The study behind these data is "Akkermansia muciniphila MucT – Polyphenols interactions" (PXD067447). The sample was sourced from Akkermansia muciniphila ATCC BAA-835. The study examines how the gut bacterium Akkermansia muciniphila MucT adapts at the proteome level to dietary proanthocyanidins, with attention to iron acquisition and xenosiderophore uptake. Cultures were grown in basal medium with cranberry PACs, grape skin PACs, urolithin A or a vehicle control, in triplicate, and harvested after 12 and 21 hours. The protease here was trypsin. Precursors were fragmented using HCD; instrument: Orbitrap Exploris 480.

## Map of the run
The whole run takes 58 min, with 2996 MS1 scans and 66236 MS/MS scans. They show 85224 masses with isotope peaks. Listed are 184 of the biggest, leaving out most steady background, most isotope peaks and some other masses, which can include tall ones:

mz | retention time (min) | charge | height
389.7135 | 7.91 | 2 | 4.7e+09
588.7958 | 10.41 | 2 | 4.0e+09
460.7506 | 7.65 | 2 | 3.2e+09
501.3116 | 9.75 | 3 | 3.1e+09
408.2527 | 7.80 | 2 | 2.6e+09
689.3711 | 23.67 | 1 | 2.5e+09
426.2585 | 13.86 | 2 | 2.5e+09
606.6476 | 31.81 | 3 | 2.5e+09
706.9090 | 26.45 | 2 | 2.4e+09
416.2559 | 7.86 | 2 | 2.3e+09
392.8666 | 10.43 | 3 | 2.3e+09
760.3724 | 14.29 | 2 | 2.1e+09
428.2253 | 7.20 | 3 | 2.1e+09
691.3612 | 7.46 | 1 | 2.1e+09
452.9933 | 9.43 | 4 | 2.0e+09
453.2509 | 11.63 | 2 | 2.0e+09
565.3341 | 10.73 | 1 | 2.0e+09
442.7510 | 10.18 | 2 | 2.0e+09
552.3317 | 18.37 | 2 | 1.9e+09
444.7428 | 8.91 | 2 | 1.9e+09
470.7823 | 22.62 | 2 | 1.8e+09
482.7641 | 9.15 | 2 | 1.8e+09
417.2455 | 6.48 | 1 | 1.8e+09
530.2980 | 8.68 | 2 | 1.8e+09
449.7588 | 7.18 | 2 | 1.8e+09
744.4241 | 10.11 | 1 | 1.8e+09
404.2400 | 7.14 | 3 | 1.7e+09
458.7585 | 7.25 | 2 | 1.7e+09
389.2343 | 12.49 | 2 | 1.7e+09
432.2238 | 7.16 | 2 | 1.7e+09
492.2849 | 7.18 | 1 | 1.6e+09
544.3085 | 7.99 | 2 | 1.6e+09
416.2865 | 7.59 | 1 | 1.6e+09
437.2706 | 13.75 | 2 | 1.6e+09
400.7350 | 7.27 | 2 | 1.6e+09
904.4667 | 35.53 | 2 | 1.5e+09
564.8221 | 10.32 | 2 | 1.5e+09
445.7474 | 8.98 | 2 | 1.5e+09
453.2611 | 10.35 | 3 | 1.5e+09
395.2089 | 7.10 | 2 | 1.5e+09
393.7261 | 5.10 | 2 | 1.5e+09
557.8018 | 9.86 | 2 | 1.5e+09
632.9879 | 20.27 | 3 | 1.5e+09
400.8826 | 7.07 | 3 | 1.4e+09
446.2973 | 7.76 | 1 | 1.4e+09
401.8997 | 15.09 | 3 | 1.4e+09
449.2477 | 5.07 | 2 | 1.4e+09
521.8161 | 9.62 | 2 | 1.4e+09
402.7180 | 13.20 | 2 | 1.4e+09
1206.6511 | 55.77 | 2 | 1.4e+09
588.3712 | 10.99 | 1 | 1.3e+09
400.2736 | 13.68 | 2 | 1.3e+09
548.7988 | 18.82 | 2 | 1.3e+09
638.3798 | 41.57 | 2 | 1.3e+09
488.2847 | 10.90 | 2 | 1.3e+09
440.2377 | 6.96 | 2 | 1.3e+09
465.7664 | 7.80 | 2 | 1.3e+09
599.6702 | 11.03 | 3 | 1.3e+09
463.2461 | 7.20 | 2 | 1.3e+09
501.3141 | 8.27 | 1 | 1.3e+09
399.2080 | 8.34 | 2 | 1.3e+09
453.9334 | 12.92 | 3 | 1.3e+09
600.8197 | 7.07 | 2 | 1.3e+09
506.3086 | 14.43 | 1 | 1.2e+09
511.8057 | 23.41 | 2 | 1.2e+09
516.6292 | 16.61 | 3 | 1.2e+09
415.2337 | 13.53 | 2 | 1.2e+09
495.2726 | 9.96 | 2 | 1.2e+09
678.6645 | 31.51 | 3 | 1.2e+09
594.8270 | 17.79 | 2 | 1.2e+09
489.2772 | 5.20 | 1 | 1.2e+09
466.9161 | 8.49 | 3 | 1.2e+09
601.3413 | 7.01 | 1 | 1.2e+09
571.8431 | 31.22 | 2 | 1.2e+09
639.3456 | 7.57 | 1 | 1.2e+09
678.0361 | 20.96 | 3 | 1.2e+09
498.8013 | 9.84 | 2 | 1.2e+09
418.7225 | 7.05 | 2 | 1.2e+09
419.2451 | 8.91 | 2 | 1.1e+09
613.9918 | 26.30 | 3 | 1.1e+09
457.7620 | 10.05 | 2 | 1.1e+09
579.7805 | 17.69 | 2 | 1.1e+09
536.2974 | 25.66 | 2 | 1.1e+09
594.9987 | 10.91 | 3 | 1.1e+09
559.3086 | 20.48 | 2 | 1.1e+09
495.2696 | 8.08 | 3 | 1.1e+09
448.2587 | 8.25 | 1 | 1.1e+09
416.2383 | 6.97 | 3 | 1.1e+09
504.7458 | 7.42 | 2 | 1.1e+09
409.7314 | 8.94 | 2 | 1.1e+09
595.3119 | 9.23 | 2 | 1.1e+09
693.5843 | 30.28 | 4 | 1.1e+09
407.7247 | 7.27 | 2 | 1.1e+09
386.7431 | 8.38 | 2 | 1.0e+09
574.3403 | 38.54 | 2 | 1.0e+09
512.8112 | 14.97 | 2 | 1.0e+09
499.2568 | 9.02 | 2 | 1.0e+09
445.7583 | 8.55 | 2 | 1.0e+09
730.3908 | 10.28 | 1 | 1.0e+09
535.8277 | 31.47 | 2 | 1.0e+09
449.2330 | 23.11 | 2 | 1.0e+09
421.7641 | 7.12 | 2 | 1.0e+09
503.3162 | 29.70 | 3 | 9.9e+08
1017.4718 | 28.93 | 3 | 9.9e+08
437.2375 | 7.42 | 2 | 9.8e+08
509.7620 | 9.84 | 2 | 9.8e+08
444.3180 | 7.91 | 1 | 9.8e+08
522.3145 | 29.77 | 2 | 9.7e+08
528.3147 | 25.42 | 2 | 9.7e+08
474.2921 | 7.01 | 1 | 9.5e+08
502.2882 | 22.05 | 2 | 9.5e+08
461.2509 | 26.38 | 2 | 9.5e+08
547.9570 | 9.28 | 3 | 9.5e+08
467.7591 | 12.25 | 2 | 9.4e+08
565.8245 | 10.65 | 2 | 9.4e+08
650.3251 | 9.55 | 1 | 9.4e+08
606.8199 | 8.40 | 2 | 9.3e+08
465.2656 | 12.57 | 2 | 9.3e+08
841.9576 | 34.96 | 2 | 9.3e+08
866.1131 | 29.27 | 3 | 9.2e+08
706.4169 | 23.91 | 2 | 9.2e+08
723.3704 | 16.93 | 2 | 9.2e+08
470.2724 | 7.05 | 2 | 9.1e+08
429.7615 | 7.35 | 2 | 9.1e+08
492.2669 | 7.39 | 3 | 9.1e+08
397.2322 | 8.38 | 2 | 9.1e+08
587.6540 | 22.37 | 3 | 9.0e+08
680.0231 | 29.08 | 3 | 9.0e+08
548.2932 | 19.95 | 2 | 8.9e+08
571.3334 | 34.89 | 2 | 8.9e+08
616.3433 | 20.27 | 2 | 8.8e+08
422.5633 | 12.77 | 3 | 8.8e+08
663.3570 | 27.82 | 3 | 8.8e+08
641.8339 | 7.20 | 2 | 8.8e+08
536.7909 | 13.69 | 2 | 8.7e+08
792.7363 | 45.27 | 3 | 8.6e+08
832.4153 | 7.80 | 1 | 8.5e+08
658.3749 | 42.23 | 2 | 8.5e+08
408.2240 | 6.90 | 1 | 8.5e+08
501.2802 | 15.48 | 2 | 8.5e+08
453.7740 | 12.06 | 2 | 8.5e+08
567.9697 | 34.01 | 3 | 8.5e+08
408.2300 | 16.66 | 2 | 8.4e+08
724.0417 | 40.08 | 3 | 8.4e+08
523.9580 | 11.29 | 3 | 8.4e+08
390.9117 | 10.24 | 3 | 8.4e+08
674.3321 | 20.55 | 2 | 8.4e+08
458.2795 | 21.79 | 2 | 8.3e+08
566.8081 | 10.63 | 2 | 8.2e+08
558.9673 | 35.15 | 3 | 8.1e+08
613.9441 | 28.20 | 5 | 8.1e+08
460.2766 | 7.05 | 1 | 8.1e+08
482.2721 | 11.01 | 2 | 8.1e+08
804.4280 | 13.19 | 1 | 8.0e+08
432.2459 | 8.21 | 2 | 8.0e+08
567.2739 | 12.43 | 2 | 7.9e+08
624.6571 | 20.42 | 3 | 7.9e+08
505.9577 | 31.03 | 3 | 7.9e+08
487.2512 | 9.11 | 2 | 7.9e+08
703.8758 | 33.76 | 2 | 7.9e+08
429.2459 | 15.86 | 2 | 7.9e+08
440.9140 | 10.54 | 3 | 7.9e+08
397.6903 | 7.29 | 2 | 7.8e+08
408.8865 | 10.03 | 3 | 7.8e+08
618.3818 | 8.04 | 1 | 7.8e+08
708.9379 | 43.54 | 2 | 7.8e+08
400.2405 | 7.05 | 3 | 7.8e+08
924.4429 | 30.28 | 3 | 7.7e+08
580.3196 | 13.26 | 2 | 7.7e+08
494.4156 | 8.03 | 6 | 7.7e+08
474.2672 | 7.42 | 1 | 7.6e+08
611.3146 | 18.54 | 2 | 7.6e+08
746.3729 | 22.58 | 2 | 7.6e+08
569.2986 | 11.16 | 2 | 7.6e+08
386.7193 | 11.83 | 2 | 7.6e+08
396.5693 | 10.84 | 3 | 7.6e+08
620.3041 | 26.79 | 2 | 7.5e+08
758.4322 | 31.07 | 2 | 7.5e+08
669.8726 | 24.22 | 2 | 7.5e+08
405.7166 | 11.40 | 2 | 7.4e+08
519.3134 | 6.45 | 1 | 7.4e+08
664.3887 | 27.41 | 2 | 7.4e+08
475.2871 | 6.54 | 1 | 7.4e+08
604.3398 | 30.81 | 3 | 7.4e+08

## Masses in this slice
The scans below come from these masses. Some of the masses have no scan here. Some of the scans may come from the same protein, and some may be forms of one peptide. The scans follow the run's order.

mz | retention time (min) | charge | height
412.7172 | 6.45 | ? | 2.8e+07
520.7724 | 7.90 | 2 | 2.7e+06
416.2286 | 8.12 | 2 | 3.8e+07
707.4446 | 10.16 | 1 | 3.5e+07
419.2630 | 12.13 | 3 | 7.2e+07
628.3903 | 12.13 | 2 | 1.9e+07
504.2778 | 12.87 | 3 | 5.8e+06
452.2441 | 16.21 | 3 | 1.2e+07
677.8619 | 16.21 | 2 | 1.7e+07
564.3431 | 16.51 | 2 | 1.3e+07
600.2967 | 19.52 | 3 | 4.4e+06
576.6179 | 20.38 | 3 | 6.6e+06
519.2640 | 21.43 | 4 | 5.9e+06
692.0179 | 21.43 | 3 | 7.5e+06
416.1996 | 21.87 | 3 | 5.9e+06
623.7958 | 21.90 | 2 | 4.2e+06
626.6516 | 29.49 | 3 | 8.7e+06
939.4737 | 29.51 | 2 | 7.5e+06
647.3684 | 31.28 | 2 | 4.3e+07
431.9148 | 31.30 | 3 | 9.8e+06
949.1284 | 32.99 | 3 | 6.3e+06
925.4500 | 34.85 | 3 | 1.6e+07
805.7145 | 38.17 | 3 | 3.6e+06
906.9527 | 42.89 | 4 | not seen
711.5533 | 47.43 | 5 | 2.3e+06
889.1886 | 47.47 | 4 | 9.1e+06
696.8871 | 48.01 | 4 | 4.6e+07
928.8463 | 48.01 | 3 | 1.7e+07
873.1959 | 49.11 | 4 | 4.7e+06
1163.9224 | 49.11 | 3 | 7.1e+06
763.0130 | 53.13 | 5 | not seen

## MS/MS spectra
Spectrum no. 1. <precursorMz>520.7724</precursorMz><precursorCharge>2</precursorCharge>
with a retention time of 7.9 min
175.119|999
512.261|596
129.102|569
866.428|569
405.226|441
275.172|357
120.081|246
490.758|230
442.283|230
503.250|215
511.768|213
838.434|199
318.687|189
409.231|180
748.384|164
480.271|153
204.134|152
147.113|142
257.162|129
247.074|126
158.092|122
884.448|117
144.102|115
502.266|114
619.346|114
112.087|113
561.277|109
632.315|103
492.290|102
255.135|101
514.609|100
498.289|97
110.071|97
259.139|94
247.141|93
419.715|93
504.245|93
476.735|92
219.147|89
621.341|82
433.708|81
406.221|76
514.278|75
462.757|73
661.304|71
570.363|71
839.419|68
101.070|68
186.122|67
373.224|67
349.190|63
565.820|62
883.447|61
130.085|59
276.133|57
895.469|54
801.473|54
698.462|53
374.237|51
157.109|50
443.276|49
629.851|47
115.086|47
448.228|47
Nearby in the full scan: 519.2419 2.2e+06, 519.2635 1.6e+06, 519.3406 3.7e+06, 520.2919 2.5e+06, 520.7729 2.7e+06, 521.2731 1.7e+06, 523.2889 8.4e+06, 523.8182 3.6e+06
Assignments:
ion	m/z
y1+	175.12
y3+	409.23
y4+	480.27
y5++	318.69
b3+	276.13
b5+	561.28
b6+	632.32
b8+	866.43
y1-H2O+	157.11
y1-NH3+	158.09
y5-NH3+	619.35
y6-NH3+	748.38
y7-NH3++	448.23
y8-NH3++	476.74
a2+	101.07
a8+	838.43
precursor-H2O++	511.77
precursor-NH3++	512.26
Imm-H	110.07
Imm-R-NH3	112.09
Imm-F	120.08
Best hit: AGFERAPHR
Confidence in the match: very strong, 99%
Next best: -

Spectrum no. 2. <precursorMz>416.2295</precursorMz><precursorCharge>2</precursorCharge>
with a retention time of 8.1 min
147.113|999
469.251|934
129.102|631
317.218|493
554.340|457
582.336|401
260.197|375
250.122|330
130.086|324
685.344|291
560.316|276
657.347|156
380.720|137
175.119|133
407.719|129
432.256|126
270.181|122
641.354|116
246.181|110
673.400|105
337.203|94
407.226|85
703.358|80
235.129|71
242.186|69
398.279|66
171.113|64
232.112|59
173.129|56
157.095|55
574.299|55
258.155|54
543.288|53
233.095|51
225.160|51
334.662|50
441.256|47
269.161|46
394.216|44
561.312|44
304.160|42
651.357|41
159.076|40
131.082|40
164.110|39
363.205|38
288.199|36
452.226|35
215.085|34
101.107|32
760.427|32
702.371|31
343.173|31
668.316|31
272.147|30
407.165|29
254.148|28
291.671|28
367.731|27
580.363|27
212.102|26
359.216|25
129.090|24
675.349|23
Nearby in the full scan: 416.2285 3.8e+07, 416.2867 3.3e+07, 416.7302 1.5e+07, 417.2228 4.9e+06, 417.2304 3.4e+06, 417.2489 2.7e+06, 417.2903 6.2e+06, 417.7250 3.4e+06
Assignments:
ion	m/z
y1+	147.11
y2+	250.12
y3+	363.21
y5+	574.30
y6+	675.35
b2+	258.16
b4+	469.25
b4++	235.13
b5+	582.34
b5++	291.67
b6+	685.34
b6++	343.17
y1-H2O+	129.10
y1-NH3+	130.09
y2-H2O+	232.11
y2-NH3+	233.10
b4-NH3+	452.23
b6-NH3+	668.32
b6-NH3++	334.66
a4+	441.26
a5+	554.34
a6+	657.35
precursor-H2O++	407.23
precursor-NH3++	407.72
int(PN)	212.10
Imm-K	101.11
Best hit: RTPNICK
Confidence in the match: very strong, 99%
Next best: -

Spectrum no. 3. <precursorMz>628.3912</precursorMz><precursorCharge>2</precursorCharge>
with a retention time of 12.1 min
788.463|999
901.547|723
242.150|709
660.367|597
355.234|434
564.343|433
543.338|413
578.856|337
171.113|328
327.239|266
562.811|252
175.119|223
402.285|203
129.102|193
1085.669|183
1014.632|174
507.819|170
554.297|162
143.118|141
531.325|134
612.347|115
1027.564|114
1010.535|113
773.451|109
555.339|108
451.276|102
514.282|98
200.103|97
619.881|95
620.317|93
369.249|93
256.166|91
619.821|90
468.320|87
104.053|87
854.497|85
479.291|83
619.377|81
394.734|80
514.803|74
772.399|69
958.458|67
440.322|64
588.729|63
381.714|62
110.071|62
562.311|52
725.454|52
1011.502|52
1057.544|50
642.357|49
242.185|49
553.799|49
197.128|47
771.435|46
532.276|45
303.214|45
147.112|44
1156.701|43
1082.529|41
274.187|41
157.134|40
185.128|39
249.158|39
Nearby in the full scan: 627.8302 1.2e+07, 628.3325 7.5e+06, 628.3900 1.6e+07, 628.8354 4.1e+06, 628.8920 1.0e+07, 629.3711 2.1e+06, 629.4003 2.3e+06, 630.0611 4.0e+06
Assignments:
ion	m/z
y1+	147.11
y2+	303.21
y3+	402.29
y4+	531.33
y5+	660.37
y6+	788.46
y6++	394.73
y7+	901.55
y7++	451.28
y8+	1014.63
y8++	507.82
y9+	1085.67
y9++	543.34
y10+	1156.70
y10++	578.86
b2+	171.11
b3+	242.15
b4+	355.23
b5+	468.32
b7+	725.45
b8+	854.50
b10++	555.34
y1-H2O+	129.10
y5-H2O+	642.36
y6-NH3+	771.44
a2+	143.12
a4+	327.24
a5+	440.32
precursor-NH3++	619.88
int(AL-CO)	157.13
int(AL)	185.13
int(IK)	242.19
int(AAL)	256.17
int(AALI)	369.25
Best hit: VAALIKEEVRK
Confidence in the match: very strong, 99%
Next best: -

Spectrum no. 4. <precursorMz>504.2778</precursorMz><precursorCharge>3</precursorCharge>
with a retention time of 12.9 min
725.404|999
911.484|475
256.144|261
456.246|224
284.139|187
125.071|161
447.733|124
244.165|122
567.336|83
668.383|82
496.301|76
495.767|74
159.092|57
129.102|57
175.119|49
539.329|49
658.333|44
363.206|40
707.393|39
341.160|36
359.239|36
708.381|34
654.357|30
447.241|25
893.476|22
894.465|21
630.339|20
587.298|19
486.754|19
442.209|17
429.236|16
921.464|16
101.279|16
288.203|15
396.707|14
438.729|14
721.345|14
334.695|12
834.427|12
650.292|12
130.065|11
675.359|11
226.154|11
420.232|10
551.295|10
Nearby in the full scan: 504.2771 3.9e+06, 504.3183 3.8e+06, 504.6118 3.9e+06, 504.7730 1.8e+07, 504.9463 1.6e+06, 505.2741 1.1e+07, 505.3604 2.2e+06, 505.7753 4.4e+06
Assignments:
ion	m/z
y1+	175.12
y5+	539.33
y6+	654.36
y7+	725.40
y7++	363.21
b5+	587.30
b6+	658.33
b8++	429.24
b9++	486.75
y7-H2O+	707.39
b8-H2O++	420.23
a6+	630.34
Best hit: RAVEMAKADGPLPR
Confidence in the match: strong, 90%
Next best: -

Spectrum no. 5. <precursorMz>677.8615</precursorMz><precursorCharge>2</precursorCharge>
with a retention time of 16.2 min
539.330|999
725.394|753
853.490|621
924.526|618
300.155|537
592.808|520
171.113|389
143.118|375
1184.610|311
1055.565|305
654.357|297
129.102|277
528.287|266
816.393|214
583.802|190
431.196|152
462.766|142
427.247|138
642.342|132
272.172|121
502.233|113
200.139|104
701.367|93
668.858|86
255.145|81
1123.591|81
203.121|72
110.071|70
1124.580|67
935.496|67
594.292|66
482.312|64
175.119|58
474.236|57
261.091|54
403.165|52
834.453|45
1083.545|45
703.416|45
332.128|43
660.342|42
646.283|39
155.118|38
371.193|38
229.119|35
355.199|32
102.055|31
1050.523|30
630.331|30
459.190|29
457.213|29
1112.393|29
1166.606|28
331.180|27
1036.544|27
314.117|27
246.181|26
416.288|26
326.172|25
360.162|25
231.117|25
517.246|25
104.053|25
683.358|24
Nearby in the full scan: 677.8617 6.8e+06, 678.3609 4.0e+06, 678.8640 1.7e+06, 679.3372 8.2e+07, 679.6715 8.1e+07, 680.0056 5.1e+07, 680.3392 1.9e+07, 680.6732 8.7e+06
Against scan 4, this peptide measures about 156.10 Da lighter. Recurring here: that scan's y1+, y5+, y6+ and y7+. Shifted by that mass: that scan's b5+ to 431.20 (b4+ here), b6+ to 502.23 (b5+ here).
Assignments:
ion	m/z
y1+	175.12
y2+	272.17
y4+	482.31
y5+	539.33
y6+	654.36
y7+	725.39
y8+	853.49
y8++	427.25
y9+	924.53
y9++	462.77
y10+	1055.57
y10++	528.29
y11+	1184.61
y11++	592.81
y12++	642.34
b2+	171.11
b3+	300.16
b4+	431.20
b5+	502.23
b6+	630.33
b7+	701.37
b8+	816.39
b11+	1083.55
y2-NH3+	255.15
y11-H2O+	1166.61
y11-H2O++	583.80
b7-H2O+	683.36
a2+	143.12
a5+	474.24
precursor-H2O++	668.86
int(AK)	200.14
int(VE)	229.12
int(EM)	261.09
int(EMA-H2O)	314.12
int(MAK)	331.18
int(EMA)	332.13
int(VEM)	360.16
Imm-E	102.06
Imm-M	104.05
Best hit: AVEMAKADGPLPR
Confidence in the match: very strong, 99%
Next best: -

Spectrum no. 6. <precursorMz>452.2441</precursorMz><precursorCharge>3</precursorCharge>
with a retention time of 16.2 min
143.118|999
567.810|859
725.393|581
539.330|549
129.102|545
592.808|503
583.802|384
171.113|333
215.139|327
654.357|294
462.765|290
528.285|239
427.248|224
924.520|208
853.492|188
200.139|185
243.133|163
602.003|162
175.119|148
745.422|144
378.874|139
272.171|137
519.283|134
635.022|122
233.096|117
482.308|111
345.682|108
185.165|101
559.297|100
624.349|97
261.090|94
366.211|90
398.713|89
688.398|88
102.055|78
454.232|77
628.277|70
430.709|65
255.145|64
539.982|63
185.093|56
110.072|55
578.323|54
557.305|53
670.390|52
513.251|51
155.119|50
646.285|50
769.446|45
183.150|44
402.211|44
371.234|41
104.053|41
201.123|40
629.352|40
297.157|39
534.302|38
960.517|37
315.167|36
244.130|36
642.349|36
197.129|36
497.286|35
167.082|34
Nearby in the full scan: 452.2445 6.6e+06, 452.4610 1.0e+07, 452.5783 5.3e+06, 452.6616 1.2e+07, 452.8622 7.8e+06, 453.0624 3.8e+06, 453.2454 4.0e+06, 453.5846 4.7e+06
Same neutral mass as scan 5, in a different charge state and at about the same time. Shared peaks include scan 5's y6+, y7+, y8+, y8++, y9+, y9++, y10++ and y11++.
Assignments:
ion	m/z
y1+	175.12
y2+	272.17
y4+	482.31
y5+	539.33
y6+	654.36
y7+	725.39
y8+	853.49
y8++	427.25
y9+	924.52
y9++	462.77
y10++	528.29
y11++	592.81
b2+	171.11
y2-NH3+	255.15
y10-H2O++	519.28
y11-H2O++	583.80
a2+	143.12
int(AK)	200.14
int(EM-CO)	233.10
int(EM)	261.09
int(KAD)	315.17
Imm-E	102.06
Imm-M	104.05
Best hit: AVEMAKADGPLPR
Confidence in the match: very strong, 99%
Next best: -

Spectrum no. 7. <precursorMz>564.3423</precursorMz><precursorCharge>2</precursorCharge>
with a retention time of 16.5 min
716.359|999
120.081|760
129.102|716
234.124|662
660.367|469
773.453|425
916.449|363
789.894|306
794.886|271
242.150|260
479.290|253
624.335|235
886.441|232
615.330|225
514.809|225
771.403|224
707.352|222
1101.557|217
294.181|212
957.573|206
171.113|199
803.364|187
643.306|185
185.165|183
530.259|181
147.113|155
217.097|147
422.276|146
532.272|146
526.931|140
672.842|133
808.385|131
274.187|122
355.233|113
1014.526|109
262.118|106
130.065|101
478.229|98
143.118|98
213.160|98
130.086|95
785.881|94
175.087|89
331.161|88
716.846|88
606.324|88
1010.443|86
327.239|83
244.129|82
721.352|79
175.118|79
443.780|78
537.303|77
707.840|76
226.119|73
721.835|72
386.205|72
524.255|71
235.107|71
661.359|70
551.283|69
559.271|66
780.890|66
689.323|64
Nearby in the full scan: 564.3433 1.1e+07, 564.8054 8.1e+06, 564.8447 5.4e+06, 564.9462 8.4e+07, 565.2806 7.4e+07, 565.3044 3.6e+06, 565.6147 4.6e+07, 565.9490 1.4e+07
Compared with scan 3, this peptide measures about 128.10 Da lighter. Recurring here: that scan's b2+, b3+ and b4+. Shifted by that mass: that scan's y2+ to 175.12 (y1+ here), y3+ to 274.19 (y2+ here), y5+ to 532.27 (y4+ here), y6+ to 660.37 (y5+ here), y7+ to 773.45 (y6+ here).
Assignments:
ion	m/z
y1+	175.12
y2+	274.19
y4+	532.27
y5+	660.37
y6+	773.45
y8+	957.57
y8++	479.29
y9++	514.81
b2+	171.11
b3+	242.15
b4+	355.23
y3-NH3+	386.21
a2+	143.12
a4+	327.24
Best hit: VAALIKEEVR
Confidence in the match: very strong, 99%
Next best: -
Probable second peptide in the scan: NFSDKSKDFSDKFK/3 at m/z 564.95, with y1+ 147.11, b2+ 262.12, y2+ 294.18, y3+ 422.28, y4+ 537.30, y5+ 624.34, y6+ 771.40, y8+ 1014.53, y9+ 1101.56

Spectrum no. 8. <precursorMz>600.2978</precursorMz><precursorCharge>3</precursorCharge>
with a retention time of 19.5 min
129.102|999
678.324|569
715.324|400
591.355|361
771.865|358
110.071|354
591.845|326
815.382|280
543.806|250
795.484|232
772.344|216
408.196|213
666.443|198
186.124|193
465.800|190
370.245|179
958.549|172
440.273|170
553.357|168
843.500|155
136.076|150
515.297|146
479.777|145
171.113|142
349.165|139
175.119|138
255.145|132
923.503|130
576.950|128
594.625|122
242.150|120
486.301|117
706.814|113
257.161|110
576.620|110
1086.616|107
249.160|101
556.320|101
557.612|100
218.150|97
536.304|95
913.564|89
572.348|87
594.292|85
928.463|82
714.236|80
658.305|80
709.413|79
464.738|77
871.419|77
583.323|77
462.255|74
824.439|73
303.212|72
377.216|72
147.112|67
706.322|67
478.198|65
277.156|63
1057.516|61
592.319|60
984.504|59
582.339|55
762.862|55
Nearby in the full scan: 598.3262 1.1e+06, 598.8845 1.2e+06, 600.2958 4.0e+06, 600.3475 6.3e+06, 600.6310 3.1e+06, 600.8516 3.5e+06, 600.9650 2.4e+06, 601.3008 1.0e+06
Assignments:
ion	m/z
y1+	175.12
y2+	349.17
y5+	678.32
y6+	815.38
y6++	408.20
y7+	928.46
y7++	464.74
y8+	1057.52
y10++	658.31
y11++	715.32
y12++	771.87
y13+++	557.61
y14+++	576.62
b3+	257.16
b4+	370.25
b8+	871.42
b9+	984.50
y11-H2O++	706.32
y11-NH3++	706.81
y12-H2O++	762.86
precursor-H2O+++	594.29
precursor-NH3+++	594.63
Imm-H	110.07
y14+++ iso1	576.95
Best hit: AGKINEEELHSLEC[Propionamide]R
Confidence in the match: strong, 90%
Next best: -

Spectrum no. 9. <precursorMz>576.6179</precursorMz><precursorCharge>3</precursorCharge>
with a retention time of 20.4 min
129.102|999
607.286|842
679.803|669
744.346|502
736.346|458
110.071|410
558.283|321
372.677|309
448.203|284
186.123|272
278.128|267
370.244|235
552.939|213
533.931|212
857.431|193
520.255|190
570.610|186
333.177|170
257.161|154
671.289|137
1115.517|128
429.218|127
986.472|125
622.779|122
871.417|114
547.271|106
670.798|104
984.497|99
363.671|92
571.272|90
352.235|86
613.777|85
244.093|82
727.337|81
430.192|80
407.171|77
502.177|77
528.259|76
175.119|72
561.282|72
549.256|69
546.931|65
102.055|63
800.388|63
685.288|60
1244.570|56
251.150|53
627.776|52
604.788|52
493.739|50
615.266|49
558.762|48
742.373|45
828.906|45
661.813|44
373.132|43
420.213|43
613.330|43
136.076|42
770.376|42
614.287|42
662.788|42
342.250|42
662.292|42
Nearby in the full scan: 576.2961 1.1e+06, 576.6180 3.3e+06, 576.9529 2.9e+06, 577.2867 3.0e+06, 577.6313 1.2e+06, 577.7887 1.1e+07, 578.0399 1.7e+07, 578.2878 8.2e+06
Relative to scan 8, this peptide measures about 71.04 Da lighter. Shared peaks include scan 8's b3+, b4+, b8+, b9+ and y1+. Moved by the same mass, divided by the ion's charge: that scan's y2+ to 278.13, y5+ to 607.29, y6+ to 744.35, y6++ to 372.68, y7+ to 857.43.
Assignments:
ion	m/z
y1+	175.12
y2+	278.13
y3+	407.17
y4+	520.26
y5+	607.29
y6+	744.35
y6++	372.68
y7+	857.43
y7++	429.22
y8+	986.47
y8++	493.74
y9+	1115.52
y10++	622.78
y11++	679.80
y12++	736.35
y13++	800.39
y13+++	533.93
y14++	828.91
y14+++	552.94
b3+	257.16
b4+	370.24
b6+	613.33
b7+	742.37
b8+	871.42
b9+	984.50
b10++	561.28
y6-H2O++	363.67
y7-H2O++	420.21
y9-H2O++	549.26
y10-H2O++	613.78
y11-H2O++	670.80
y11-NH3++	671.29
y12-H2O++	727.34
b4-H2O+	352.24
a4+	342.25
precursor-H2O+++	570.61
int(GK)	186.12
int(NE)	244.09
int(LH)	251.15
int(NEE)	373.13
int(NEEE)	502.18
Imm-E	102.06
Imm-H	110.07
Best hit: AGKINEEELHSLECR
Confidence in the match: very strong, 99%
Next best: -

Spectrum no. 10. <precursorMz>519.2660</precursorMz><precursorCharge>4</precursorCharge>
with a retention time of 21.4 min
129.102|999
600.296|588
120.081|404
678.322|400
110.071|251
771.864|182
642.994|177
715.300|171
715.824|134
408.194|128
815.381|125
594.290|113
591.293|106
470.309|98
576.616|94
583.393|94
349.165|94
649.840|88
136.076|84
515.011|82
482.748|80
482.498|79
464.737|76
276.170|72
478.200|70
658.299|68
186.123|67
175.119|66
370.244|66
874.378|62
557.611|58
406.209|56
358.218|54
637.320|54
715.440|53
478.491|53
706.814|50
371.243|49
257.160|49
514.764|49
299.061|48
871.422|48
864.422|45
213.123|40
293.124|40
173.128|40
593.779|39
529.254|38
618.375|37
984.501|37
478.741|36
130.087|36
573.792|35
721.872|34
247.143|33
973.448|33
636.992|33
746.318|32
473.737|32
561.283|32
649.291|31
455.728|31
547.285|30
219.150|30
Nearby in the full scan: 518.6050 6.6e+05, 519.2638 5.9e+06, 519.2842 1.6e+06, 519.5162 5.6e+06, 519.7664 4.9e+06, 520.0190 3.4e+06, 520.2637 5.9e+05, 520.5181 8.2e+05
Compared with scan 8, the neutral mass is about 275.16 Da heavier. Recurring here: scan 8's y5+, y6+, y6++, y7++, y10++, y12++, y13+++ and y14+++.
Assignments:
ion	m/z
y1+	175.12
y2+	349.17
y4+	591.29
y5+	678.32
y6+	815.38
y6++	408.19
y7++	464.74
y8++	529.25
y9++	593.78
y10++	658.30
y12++	771.86
y13+++	557.61
y14++	864.42
y14+++	576.62
y15+++	600.30
y16+++	642.99
y16++++	482.50
b2+	276.17
b10++	573.79
y7-H2O++	455.73
y10-H2O++	649.29
y11-NH3++	706.81
precursor-H2O++++	514.76
precursor-NH3++++	515.01
int(GK)	186.12
int(KAG)	257.16
int(AGKI)	370.24
Imm-H	110.07
Imm-F	120.08
y16++++ iso1	482.75
Best hit: FKAGKINEEELHSLEC[Propionamide]R
Confidence in the match: strong, 90%
Next best: -

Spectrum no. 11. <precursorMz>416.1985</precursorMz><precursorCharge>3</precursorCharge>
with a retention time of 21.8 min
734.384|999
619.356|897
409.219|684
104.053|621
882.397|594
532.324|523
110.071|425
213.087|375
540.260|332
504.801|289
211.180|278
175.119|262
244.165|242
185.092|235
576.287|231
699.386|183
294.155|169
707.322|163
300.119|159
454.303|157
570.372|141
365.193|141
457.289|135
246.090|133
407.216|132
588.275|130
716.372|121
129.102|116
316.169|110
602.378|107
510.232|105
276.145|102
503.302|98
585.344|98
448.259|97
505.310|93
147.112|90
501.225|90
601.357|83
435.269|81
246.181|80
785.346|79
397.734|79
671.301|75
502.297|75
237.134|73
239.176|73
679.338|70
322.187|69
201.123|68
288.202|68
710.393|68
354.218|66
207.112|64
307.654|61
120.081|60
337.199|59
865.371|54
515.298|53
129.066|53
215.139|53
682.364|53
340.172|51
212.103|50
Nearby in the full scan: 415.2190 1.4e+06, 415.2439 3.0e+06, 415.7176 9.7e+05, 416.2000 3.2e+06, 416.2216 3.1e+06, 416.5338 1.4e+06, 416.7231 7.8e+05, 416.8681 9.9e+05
Assignments:
ion	m/z
y1+	175.12
y2+	322.19
y3+	409.22
y4+	540.26
y5+	671.30
y6+	785.35
y7+	882.40
y8++	510.23
y10++	588.28
b2+	129.07
b4+	365.19
b6+	576.29
y7-NH3+	865.37
y8-H2O++	501.23
a4+	337.20
int(GVH)	294.16
Imm-M	104.05
Imm-H	110.07
Imm-F	120.08
Best hit: AGVHPNMMSFR
Confidence in the match: very strong, 99%
Next best: -

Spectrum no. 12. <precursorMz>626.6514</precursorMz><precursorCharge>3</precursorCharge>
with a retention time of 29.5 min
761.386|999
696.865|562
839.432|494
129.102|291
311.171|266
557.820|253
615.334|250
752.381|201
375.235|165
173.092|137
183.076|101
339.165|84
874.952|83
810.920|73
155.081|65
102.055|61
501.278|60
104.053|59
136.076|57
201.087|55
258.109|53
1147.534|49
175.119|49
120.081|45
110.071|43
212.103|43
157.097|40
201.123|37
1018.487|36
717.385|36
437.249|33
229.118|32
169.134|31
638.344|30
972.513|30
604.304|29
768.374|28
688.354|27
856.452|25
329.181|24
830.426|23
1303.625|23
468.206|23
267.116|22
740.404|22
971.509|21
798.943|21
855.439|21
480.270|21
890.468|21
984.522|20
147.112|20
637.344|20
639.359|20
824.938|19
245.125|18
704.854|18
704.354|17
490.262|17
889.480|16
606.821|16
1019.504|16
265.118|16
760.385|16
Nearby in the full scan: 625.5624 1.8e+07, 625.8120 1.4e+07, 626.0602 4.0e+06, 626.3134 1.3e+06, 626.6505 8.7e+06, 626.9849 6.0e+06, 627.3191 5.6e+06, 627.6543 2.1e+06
Assignments:
ion	m/z
y1+	175.12
y3+	375.24
y4+	490.26
y5+	604.30
y6+	717.39
y7++	437.25
y8++	501.28
y9++	557.82
y10++	615.33
y11++	696.87
y12++	761.39
y13++	810.92
y14++	839.43
y15++	874.95
b2+	201.09
b3+	258.11
y2-NH3+	245.13
y8-NH3+	984.52
y10-NH3++	606.82
y11-NH3++	688.35
y12-H2O++	752.38
y14-H2O++	830.43
b2-H2O+	183.08
b4-H2O+	339.17
b5-H2O+	468.21
a1+	102.06
a2+	173.09
int(GV-CO)	129.10
int(GV)	157.10
int(IS)	201.12
int(VE)	229.12
Imm-Y	136.08
Best hit: EAGVEYDLQRINDISR
Confidence in the match: very strong, 99%
Next best: -

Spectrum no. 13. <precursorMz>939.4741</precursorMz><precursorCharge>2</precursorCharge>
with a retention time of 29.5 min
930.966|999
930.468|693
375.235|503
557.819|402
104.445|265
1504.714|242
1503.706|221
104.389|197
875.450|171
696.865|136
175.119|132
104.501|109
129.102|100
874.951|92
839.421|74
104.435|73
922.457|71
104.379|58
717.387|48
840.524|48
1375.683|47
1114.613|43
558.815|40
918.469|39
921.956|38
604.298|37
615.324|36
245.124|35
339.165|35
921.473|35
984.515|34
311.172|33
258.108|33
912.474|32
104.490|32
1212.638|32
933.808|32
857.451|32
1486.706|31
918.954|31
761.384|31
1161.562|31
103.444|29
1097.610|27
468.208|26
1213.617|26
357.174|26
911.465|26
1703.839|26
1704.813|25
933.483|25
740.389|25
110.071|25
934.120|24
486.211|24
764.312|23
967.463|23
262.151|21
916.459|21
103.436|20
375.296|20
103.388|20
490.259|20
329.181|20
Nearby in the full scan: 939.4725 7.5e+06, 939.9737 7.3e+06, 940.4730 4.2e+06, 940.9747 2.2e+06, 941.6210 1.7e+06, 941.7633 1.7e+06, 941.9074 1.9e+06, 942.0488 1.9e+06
Same neutral mass as scan 12, in a different charge state and at about the same time. The peaks in common include scan 12's y5+, y6+, y9++, y10++, y11++, y12++, y14++ and y15++.
Assignments:
ion	m/z
y1+	175.12
y2+	262.15
y3+	375.24
y4+	490.26
y5+	604.30
y6+	717.39
y9+	1114.61
y9++	557.82
y10++	615.32
y11++	696.87
y12++	761.38
y14++	839.42
y15++	874.95
b3+	258.11
b4+	357.17
b5+	486.21
b7+	764.31
b10+	1161.56
b13+	1503.71
b15+	1703.84
y2-NH3+	245.12
y8-NH3+	984.52
y9-NH3+	1097.61
y10-NH3+	1212.64
y11-NH3+	1375.68
y12-NH3+	1504.71
b4-H2O+	339.17
b5-H2O+	468.21
b13-NH3+	1486.71
a4+	329.18
precursor-H2O++	930.47
precursor-NH3++	930.97
y15++ iso1	875.45
Best hit: EAGVEYDLQRINDISR
Confidence in the match: very strong, 99%
Next best: -

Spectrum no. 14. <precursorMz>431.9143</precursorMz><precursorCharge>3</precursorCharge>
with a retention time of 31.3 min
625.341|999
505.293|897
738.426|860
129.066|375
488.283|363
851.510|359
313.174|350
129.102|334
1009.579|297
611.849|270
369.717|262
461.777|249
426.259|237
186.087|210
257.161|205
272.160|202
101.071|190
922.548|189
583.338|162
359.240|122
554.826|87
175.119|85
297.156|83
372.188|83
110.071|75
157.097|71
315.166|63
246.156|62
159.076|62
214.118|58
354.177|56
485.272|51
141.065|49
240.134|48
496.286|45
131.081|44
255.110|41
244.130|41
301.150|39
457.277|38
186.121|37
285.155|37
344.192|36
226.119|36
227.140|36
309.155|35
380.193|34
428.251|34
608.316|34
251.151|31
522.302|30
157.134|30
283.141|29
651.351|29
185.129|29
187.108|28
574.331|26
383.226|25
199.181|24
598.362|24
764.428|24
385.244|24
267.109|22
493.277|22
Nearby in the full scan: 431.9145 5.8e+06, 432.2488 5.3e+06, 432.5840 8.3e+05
Assignments:
ion	m/z
y1+	175.12
y2+	246.16
y3+	359.24
y4+	488.28
y5+	625.34
y5++	313.17
y6+	738.43
y6++	369.72
y7+	851.51
y7++	426.26
y8+	922.55
y8++	461.78
y9+	1009.58
y9++	505.29
y10++	554.83
y11++	583.34
y12++	611.85
b2+	129.07
b3+	186.09
b4+	285.16
b5+	372.19
y5-NH3+	608.32
y9-H2O++	496.29
y11-H2O++	574.33
b5-H2O+	354.18
a2+	101.07
a4+	257.16
a5+	344.19
int(GV-CO)	129.10
int(SA-CO)	131.08
int(SA-H2O)	141.07
int(GV)	157.10
int(AI-CO)	157.13
int(SA)	159.08
int(AI)	185.13
int(VS)	187.11
int(GGV)	214.12
int(GVS-H2O)	226.12
int(GVS)	244.13
int(IH)	251.15
int(HE)	267.11
int(SAI)	272.16
int(GGVS)	301.15
int(GVSA)	315.17
int(IHE)	380.19
int(SAII)	385.24
int(IIHE)	493.28
Imm-H	110.07
Best hit: AGGVSAIIHEIAR
Confidence in the match: very strong, 99%
Next best: -

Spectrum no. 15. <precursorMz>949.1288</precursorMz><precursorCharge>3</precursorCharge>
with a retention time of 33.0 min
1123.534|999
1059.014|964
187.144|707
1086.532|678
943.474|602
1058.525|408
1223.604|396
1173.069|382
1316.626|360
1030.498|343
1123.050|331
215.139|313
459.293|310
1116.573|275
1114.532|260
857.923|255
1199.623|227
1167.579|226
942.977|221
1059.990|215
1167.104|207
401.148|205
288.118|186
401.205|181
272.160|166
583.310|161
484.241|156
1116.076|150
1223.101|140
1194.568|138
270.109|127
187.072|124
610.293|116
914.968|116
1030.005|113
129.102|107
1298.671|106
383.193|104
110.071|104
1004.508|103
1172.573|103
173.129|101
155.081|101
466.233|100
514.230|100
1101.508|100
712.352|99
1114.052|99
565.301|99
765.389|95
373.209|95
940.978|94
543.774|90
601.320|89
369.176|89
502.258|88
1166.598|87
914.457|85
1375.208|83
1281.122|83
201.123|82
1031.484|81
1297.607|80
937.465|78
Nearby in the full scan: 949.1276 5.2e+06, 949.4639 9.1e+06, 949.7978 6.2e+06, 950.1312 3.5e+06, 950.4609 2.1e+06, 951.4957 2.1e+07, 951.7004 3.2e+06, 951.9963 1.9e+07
Assignments:
ion	m/z
y5+	610.29
y9+	1086.53
y9++	543.77
y10+	1199.62
y11+	1298.67
y15++	857.92
y16++	914.46
y17++	942.98
y18++	1030.01
y19++	1058.53
y20++	1123.05
y21++	1172.57
y22++	1223.10
b2+	215.14
b3+	272.16
b4+	401.21
b5+	502.26
b6+	601.32
y8-H2O++	466.23
y20-NH3++	1114.53
b4-H2O+	383.19
b5-H2O+	484.24
b6-H2O+	583.31
b7-H2O+	712.35
a2+	187.14
a4+	373.21
int(TV-CO)	173.13
int(GE)	187.07
int(TV)	201.12
int(GET-H2O)	270.11
int(GET)	288.12
Imm-H	110.07
y22++ iso1	1223.60
Best hit: TLGETVEGC[Propionamide]GIADETVIHPLENAYSR
Confidence in the match: strong, 90%
Next best: -

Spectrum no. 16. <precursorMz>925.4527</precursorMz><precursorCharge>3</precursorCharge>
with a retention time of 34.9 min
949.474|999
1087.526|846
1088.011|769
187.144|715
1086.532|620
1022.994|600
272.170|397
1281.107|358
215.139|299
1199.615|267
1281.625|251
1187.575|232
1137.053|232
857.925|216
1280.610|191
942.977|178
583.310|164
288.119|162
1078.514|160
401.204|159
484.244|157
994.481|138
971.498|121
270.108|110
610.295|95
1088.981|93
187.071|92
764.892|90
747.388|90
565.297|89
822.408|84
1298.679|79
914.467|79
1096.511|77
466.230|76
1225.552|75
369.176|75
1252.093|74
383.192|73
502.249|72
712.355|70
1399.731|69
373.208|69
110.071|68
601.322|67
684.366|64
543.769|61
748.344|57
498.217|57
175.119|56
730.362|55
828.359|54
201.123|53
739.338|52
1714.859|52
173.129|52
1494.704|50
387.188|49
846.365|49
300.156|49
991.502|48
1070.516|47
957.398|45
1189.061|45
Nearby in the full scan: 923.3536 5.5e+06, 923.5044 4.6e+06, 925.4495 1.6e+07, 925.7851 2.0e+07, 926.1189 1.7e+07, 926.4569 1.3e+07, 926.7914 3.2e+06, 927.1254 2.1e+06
Compared with scan 15, the neutral mass is about 71.03 Da lighter. Recurring here: scan 15's y5+, y9+, y9++, y10+, y11+, y15++, y16++ and y17++. Moved by the same mass, divided by the ion's charge: that scan's y18++ to 994.48, y19++ to 1022.99, y21++ to 1137.05, y22++ to 1187.58.
Assignments:
ion	m/z
y1+	175.12
y5+	610.30
y6+	739.34
y8+	949.47
y9+	1086.53
y9++	543.77
y10+	1199.62
y11+	1298.68
y12+	1399.73
y13++	764.89
y14++	822.41
y15+	1714.86
y15++	857.93
y16++	914.47
y17++	942.98
y18++	994.48
y19++	1022.99
y21++	1137.05
y22++	1187.58
y23++	1252.09
y24++	1280.61
b2+	215.14
b4+	401.20
b5+	502.25
b6+	601.32
b7+	730.36
y8-H2O++	466.23
y20-H2O++	1078.51
b4-H2O+	383.19
b5-H2O+	484.24
b6-H2O+	583.31
b7-H2O+	712.36
a2+	187.14
a4+	373.21
int(TV-CO)	173.13
int(GE)	187.07
int(TV)	201.12
int(GET-H2O)	270.11
int(GET)	288.12
int(LGE)	300.16
int(GETV)	387.19
Imm-H	110.07
y24++ iso1	1281.11
Best hit: TLGETVEGCGIADETVIHPLENAYSR
Confidence in the match: very strong, 99%
Next best: -

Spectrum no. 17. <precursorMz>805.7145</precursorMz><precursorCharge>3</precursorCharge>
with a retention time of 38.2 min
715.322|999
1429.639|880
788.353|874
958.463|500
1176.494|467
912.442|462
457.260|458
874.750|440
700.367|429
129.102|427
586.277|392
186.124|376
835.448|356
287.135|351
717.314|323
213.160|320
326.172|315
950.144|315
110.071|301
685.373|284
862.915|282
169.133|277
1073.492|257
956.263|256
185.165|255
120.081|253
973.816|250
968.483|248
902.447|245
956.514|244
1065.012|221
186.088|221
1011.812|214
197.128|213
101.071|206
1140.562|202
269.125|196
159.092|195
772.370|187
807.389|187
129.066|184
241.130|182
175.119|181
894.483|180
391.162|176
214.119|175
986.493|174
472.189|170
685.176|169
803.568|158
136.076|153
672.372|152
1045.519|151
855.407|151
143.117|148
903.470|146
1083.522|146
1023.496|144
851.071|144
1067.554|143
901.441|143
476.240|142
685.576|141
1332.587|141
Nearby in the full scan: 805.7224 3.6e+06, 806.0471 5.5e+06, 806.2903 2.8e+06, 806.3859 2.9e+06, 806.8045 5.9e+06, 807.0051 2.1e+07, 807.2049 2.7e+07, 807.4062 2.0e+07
Assignments:
ion	m/z
y6+	586.28
y7+	717.31
y8+	788.35
y9+	901.44
y10+	958.46
y11+	1073.49
y12+	1176.49
y14+	1332.59
y15+	1429.64
y15++	715.32
y21++	1065.01
b2+	129.07
b3+	186.09
b4+	287.14
b10+	986.49
b12+	1140.56
y1-H2O+	129.10
b4-H2O+	269.13
b9-H2O+	855.41
b10-H2O+	968.48
a2+	101.07
int(PV-CO)	169.13
int(PV)	197.13
int(PVE)	326.17
int(EFN)	391.16
int(PGVCD)	472.19
int(PVEFNL)	700.37
Imm-H	110.07
Imm-F	120.08
Best hit: AGGTPVEFNLPGVCDGIAMGHGGMK
Confidence in the match: very strong, 99%
Next best: -

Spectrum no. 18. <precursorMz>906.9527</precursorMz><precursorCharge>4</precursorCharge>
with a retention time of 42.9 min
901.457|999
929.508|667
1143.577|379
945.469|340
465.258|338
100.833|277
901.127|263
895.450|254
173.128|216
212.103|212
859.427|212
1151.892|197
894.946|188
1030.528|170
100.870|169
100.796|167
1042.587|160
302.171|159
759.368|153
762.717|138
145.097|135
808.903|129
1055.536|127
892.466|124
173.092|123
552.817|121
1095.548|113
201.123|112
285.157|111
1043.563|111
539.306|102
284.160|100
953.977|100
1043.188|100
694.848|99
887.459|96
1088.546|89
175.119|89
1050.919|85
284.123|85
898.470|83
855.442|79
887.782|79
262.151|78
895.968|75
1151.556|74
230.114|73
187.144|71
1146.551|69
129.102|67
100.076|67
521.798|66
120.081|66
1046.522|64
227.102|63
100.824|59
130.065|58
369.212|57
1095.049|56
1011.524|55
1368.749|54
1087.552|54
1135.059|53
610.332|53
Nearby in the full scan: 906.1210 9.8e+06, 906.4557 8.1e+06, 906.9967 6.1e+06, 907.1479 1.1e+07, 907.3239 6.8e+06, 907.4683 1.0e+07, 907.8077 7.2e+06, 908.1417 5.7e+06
Assignments:
ion	m/z
y1+	175.12
y4+	539.31
y8+	929.51
y8++	465.26
y9+	1042.59
y9++	521.80
y16++	953.98
y30+++	1151.56
b2+	173.09
b3+	230.11
b3-H2O+	212.10
a2+	145.10
Imm-F	120.08
y30+++ iso1	1151.89
Best hit: ATGMTDEDLSRPFIAIC[Propionamide]NSFNEVIPGHVHLNR
Confidence in the match: very weak, 35%
Next best: -

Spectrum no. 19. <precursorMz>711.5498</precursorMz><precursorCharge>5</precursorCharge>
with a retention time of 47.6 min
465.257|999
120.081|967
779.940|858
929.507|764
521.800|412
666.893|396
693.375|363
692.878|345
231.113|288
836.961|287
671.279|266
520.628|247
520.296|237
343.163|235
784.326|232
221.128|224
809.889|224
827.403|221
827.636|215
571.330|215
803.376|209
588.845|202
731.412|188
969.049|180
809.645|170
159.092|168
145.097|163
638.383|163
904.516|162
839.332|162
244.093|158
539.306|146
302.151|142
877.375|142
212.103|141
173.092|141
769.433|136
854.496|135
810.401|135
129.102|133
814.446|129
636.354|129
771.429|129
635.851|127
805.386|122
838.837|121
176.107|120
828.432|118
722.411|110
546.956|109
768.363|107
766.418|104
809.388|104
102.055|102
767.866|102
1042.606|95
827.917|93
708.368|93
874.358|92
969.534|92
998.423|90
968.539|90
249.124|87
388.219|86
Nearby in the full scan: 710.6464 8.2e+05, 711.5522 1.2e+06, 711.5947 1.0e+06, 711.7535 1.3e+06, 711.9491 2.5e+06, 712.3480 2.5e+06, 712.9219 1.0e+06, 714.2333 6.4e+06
Assignments:
ion	m/z
y4+	539.31
y5+	638.38
y6++	388.22
y8+	929.51
y8++	465.26
y9+	1042.61
y9++	521.80
y10++	571.33
y11++	635.85
y12++	692.88
y13++	766.42
b2+	173.09
b14++	767.87
b15++	803.38
b3-H2O+	212.10
a2+	145.10
int(NEV)	343.16
Imm-E	102.06
Imm-F	120.08
y11++ iso1	636.35
y12++ iso1	693.38
b14++ iso1	768.36
Best hit: ATGMTDEDLSRPFIAICNSFNEVIPGHVHLNR
Confidence in the match: strong, 90%
Next best: -

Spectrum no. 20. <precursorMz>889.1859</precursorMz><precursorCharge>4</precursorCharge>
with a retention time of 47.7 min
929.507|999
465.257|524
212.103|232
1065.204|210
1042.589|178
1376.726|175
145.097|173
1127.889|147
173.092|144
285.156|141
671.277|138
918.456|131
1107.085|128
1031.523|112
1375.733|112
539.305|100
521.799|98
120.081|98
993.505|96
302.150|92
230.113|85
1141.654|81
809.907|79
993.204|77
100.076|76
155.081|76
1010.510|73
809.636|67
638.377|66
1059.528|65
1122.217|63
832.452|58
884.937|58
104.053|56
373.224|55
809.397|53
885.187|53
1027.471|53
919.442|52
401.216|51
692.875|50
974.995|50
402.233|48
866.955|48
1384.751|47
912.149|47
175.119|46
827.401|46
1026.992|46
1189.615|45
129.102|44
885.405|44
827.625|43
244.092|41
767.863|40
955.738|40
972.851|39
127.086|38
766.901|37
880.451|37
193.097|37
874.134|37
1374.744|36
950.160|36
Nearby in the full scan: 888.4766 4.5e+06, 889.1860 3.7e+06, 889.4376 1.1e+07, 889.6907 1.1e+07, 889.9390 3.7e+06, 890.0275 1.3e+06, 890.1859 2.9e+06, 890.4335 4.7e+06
Same neutral mass as scan 19, at another charge and at about the same time. The peaks in common include that scan's b14++, y4+, y5+, y8+, y8++, y9+, y9++ and y12++.
Assignments:
ion	m/z
y1+	175.12
y4+	539.31
y5+	638.38
y7+	832.45
y8+	929.51
y8++	465.26
y9+	1042.59
y9++	521.80
y10+	1141.65
y12+	1384.75
y12++	692.88
y15++	866.96
y16++	918.46
y17++	975.00
y18++	1010.51
y25+++	950.16
y27+++	1031.52
y28+++	1065.20
y30+++	1127.89
b2+	173.09
b3+	230.11
b14++	767.86
b2-H2O+	155.08
b3-H2O+	212.10
a2+	145.10
precursor-NH3++++	884.94
int(NE)	244.09
Imm-M	104.05
Imm-F	120.08
precursor-NH3++++ iso1	885.19
Best hit: ATGMTDEDLSRPFIAICNSFNEVIPGHVHLNR
Confidence in the match: very strong, 99%
Next best: -

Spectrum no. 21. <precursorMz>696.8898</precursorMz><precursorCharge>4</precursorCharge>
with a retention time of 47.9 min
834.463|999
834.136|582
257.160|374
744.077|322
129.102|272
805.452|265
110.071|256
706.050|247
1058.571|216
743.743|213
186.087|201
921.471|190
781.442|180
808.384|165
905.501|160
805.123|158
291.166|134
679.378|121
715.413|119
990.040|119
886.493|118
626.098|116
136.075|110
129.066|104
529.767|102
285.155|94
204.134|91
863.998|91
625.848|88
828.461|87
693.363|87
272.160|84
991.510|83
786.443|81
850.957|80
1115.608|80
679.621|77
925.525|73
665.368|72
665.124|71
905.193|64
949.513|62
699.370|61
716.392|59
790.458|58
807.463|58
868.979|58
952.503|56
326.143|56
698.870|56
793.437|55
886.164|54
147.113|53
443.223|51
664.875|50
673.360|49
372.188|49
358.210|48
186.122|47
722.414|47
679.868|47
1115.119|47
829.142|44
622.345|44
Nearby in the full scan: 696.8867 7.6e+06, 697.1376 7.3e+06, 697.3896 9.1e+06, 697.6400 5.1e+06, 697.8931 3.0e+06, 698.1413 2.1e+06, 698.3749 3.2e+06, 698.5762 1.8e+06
Compared with scan 14, the neutral mass is about 1490.81 Da heavier. Recurring here: scan 14's b2+, b3+, b4+ and b5+. Shifted by that mass, divided by the ion's charge: that scan's y5++ to 1058.57 (y20++ here), y6++ to 1115.12 (y21++ here).
Assignments:
ion	m/z
y1+	147.11
y2+	204.13
y3+	291.17
y7+	693.36
y8+	808.38
y9+	921.47
y10++	529.77
y14++	698.87
y17++	868.98
y18++	925.53
y19++	990.04
y20++	1058.57
y20+++	706.05
y21++	1115.12
y21+++	743.74
y22+++	781.44
y23+++	805.12
y24+++	834.14
y26+++	886.16
y26++++	664.88
b2+	129.07
b3+	186.09
b4+	285.16
b5+	372.19
b6+	443.22
b17++	807.46
b18++	864.00
y1-H2O+	129.10
y2-H2O+	186.12
a4+	257.16
int(SAI)	272.16
Imm-H	110.07
y26++++ iso1	665.12
y14++ iso1	699.37
y21+++ iso1	744.08
y23+++ iso1	805.45
y26+++ iso1	886.49
Best hit: AGGVSAIIHEIARIPGALHLDAMTVSGK
Confidence in the match: strong, 90%
Next best: -

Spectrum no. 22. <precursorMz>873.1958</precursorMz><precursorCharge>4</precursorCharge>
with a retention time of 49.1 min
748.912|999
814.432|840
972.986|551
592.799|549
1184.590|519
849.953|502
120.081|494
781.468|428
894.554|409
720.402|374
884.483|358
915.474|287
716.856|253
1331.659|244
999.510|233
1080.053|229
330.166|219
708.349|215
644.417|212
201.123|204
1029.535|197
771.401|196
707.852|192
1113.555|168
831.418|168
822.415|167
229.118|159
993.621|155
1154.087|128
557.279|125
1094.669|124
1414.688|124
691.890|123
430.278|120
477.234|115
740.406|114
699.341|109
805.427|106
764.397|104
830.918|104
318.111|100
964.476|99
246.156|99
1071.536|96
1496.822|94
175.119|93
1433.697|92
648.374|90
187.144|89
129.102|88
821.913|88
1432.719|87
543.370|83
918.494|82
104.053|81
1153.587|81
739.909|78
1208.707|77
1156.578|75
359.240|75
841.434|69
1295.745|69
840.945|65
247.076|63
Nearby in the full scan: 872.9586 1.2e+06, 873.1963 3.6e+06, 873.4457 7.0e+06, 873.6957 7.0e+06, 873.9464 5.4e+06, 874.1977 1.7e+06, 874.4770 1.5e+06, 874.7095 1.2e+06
Assignments:
ion	m/z
y1+	175.12
y2+	246.16
y3+	359.24
y4+	430.28
y7+	781.47
y8+	894.55
y9+	993.62
y10+	1094.67
y11+	1208.71
y12+	1295.75
y12++	648.37
y13++	691.89
y14++	720.40
y15+	1496.82
y15++	748.91
y16++	814.43
y17++	849.95
y18++	915.47
y19++	972.99
y20++	1029.54
y21++	1080.05
y22++	1153.59
b2+	229.12
b7+	771.40
b8+	884.48
b9+	999.51
b10+	1113.56
b10++	557.28
b11+	1184.59
b11++	592.80
b12+	1331.66
b13+	1432.72
b13++	716.86
b15++	830.92
y15-H2O++	739.91
y15-NH3++	740.41
y16-H2O++	805.43
y17-H2O++	840.95
y17-NH3++	841.43
y19-NH3++	964.48
y21-NH3++	1071.54
b13-H2O+	1414.69
b13-H2O++	707.85
b13-NH3++	708.35
b14-H2O++	764.40
b15-H2O++	821.91
a2+	201.12
int(DM)	247.08
int(DMA)	318.11
int(TID)	330.17
int(FTID)	477.23
Imm-M	104.05
Imm-F	120.08
b15-H2O++ iso1	822.42
b15++ iso1	831.42
y22++ iso1	1154.09
Best hit: DIVTRDAIDNAFTIDMAMGGSSNTVLHTLAIAR
Confidence in the match: very strong, 99%
Next best: -

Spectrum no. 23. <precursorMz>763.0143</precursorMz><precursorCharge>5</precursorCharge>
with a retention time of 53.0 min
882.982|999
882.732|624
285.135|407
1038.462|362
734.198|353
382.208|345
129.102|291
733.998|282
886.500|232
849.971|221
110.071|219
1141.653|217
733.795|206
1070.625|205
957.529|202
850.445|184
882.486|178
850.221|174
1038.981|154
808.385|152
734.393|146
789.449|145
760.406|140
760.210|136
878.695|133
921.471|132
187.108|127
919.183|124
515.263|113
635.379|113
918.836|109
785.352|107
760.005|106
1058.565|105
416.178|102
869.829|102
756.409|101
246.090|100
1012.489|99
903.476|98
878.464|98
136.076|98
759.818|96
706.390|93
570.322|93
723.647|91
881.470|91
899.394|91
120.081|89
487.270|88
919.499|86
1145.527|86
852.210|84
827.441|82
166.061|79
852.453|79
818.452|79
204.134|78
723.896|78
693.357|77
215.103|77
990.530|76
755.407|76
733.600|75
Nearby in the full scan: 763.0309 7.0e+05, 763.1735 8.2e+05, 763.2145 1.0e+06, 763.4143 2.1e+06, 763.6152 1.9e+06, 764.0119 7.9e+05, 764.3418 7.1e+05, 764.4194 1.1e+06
Compared with scan 21, the neutral mass is about 1026.51 Da heavier. Recurring here: that scan's y2+, y7+, y8+, y9+ and y20++.
Assignments:
ion	m/z
y2+	204.13
y7+	693.36
y8+	808.39
y9+	921.47
y15++	755.41
y20++	1058.57
y35^5	733.60
b2+	285.14
b3+	416.18
y1-H2O+	129.10
y2-NH3+	187.11
Imm-H	110.07
Imm-F	120.08
y35^5 iso1	733.80
y35^5 iso2	734.00
y35^5 iso3	734.20
Best hit: FHMQDVLRAGGVSAIIHEIARIPGALHLDAMTVSGK
Confidence in the match: weak, 60%
Next best: -

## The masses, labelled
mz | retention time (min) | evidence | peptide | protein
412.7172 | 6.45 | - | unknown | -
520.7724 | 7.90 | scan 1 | AGFERAPHR | ilvD
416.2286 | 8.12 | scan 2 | RTPNICK | ilvD
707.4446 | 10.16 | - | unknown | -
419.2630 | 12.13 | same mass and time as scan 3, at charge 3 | VAALIKEEVRK | ilvD
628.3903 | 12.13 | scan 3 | VAALIKEEVRK | ilvD
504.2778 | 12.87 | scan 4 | RAVEMAKADGPLPR | ilvD
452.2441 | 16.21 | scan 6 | AVEMAKADGPLPR | ilvD
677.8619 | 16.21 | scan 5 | AVEMAKADGPLPR | ilvD
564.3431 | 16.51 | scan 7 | VAALIKEEVR | ilvD
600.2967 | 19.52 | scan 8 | AGKINEEELHSLEC[Propionamide]R | ilvD
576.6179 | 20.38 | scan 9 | AGKINEEELHSLECR | ilvD
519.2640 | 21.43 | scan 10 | FKAGKINEEELHSLEC[Propionamide]R | ilvD
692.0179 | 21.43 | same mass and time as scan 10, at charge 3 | FKAGKINEEELHSLEC[Propionamide]R | ilvD
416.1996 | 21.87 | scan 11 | AGVHPNMMSFR | ilvD
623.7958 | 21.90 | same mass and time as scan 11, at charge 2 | AGVHPNMMSFR | ilvD
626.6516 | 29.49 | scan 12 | EAGVEYDLQRINDISR | ilvD
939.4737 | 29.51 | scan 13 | EAGVEYDLQRINDISR | ilvD
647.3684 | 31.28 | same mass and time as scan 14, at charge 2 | AGGVSAIIHEIAR | ilvD
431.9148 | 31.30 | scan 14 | AGGVSAIIHEIAR | ilvD
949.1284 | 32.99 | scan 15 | TLGETVEGC[Propionamide]GIADETVIHPLENAYSR | ilvD
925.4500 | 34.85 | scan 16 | TLGETVEGCGIADETVIHPLENAYSR | ilvD
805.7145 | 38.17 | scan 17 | AGGTPVEFNLPGVCDGIAMGHGGMK | ilvD
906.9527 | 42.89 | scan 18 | ATGMTDEDLSRPFIAIC[Propionamide]NSFNEVIPGHVHLNR (only a guess) | ilvD, if the peptide is right
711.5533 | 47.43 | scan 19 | ATGMTDEDLSRPFIAICNSFNEVIPGHVHLNR | ilvD
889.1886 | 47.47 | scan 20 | ATGMTDEDLSRPFIAICNSFNEVIPGHVHLNR | ilvD
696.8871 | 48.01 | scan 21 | AGGVSAIIHEIARIPGALHLDAMTVSGK | ilvD
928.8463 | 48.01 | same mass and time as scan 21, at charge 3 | AGGVSAIIHEIARIPGALHLDAMTVSGK | ilvD
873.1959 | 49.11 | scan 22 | DIVTRDAIDNAFTIDMAMGGSSNTVLHTLAIAR | ilvD
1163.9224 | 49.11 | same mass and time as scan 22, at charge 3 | DIVTRDAIDNAFTIDMAMGGSSNTVLHTLAIAR | ilvD
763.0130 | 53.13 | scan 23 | FHMQDVLRAGGVSAIIHEIARIPGALHLDAMTVSGK (uncertain) | ilvD, if the peptide is right

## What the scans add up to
- Scans 1, 2, 3, 4, 5, 6, 7, 8, 9, 10, 11, 12, 13, 14, 15, 16, 17, 19, 20, 21 and 22: 16 peptides of Dihydroxy-acid dehydratase (ilvD, B2UR52). These scans cover residues 8-16, 21-88, 168-184, 235-304, 319-372 and 393-403 of its 558 residues. Scans 18 and 23 may belong here too.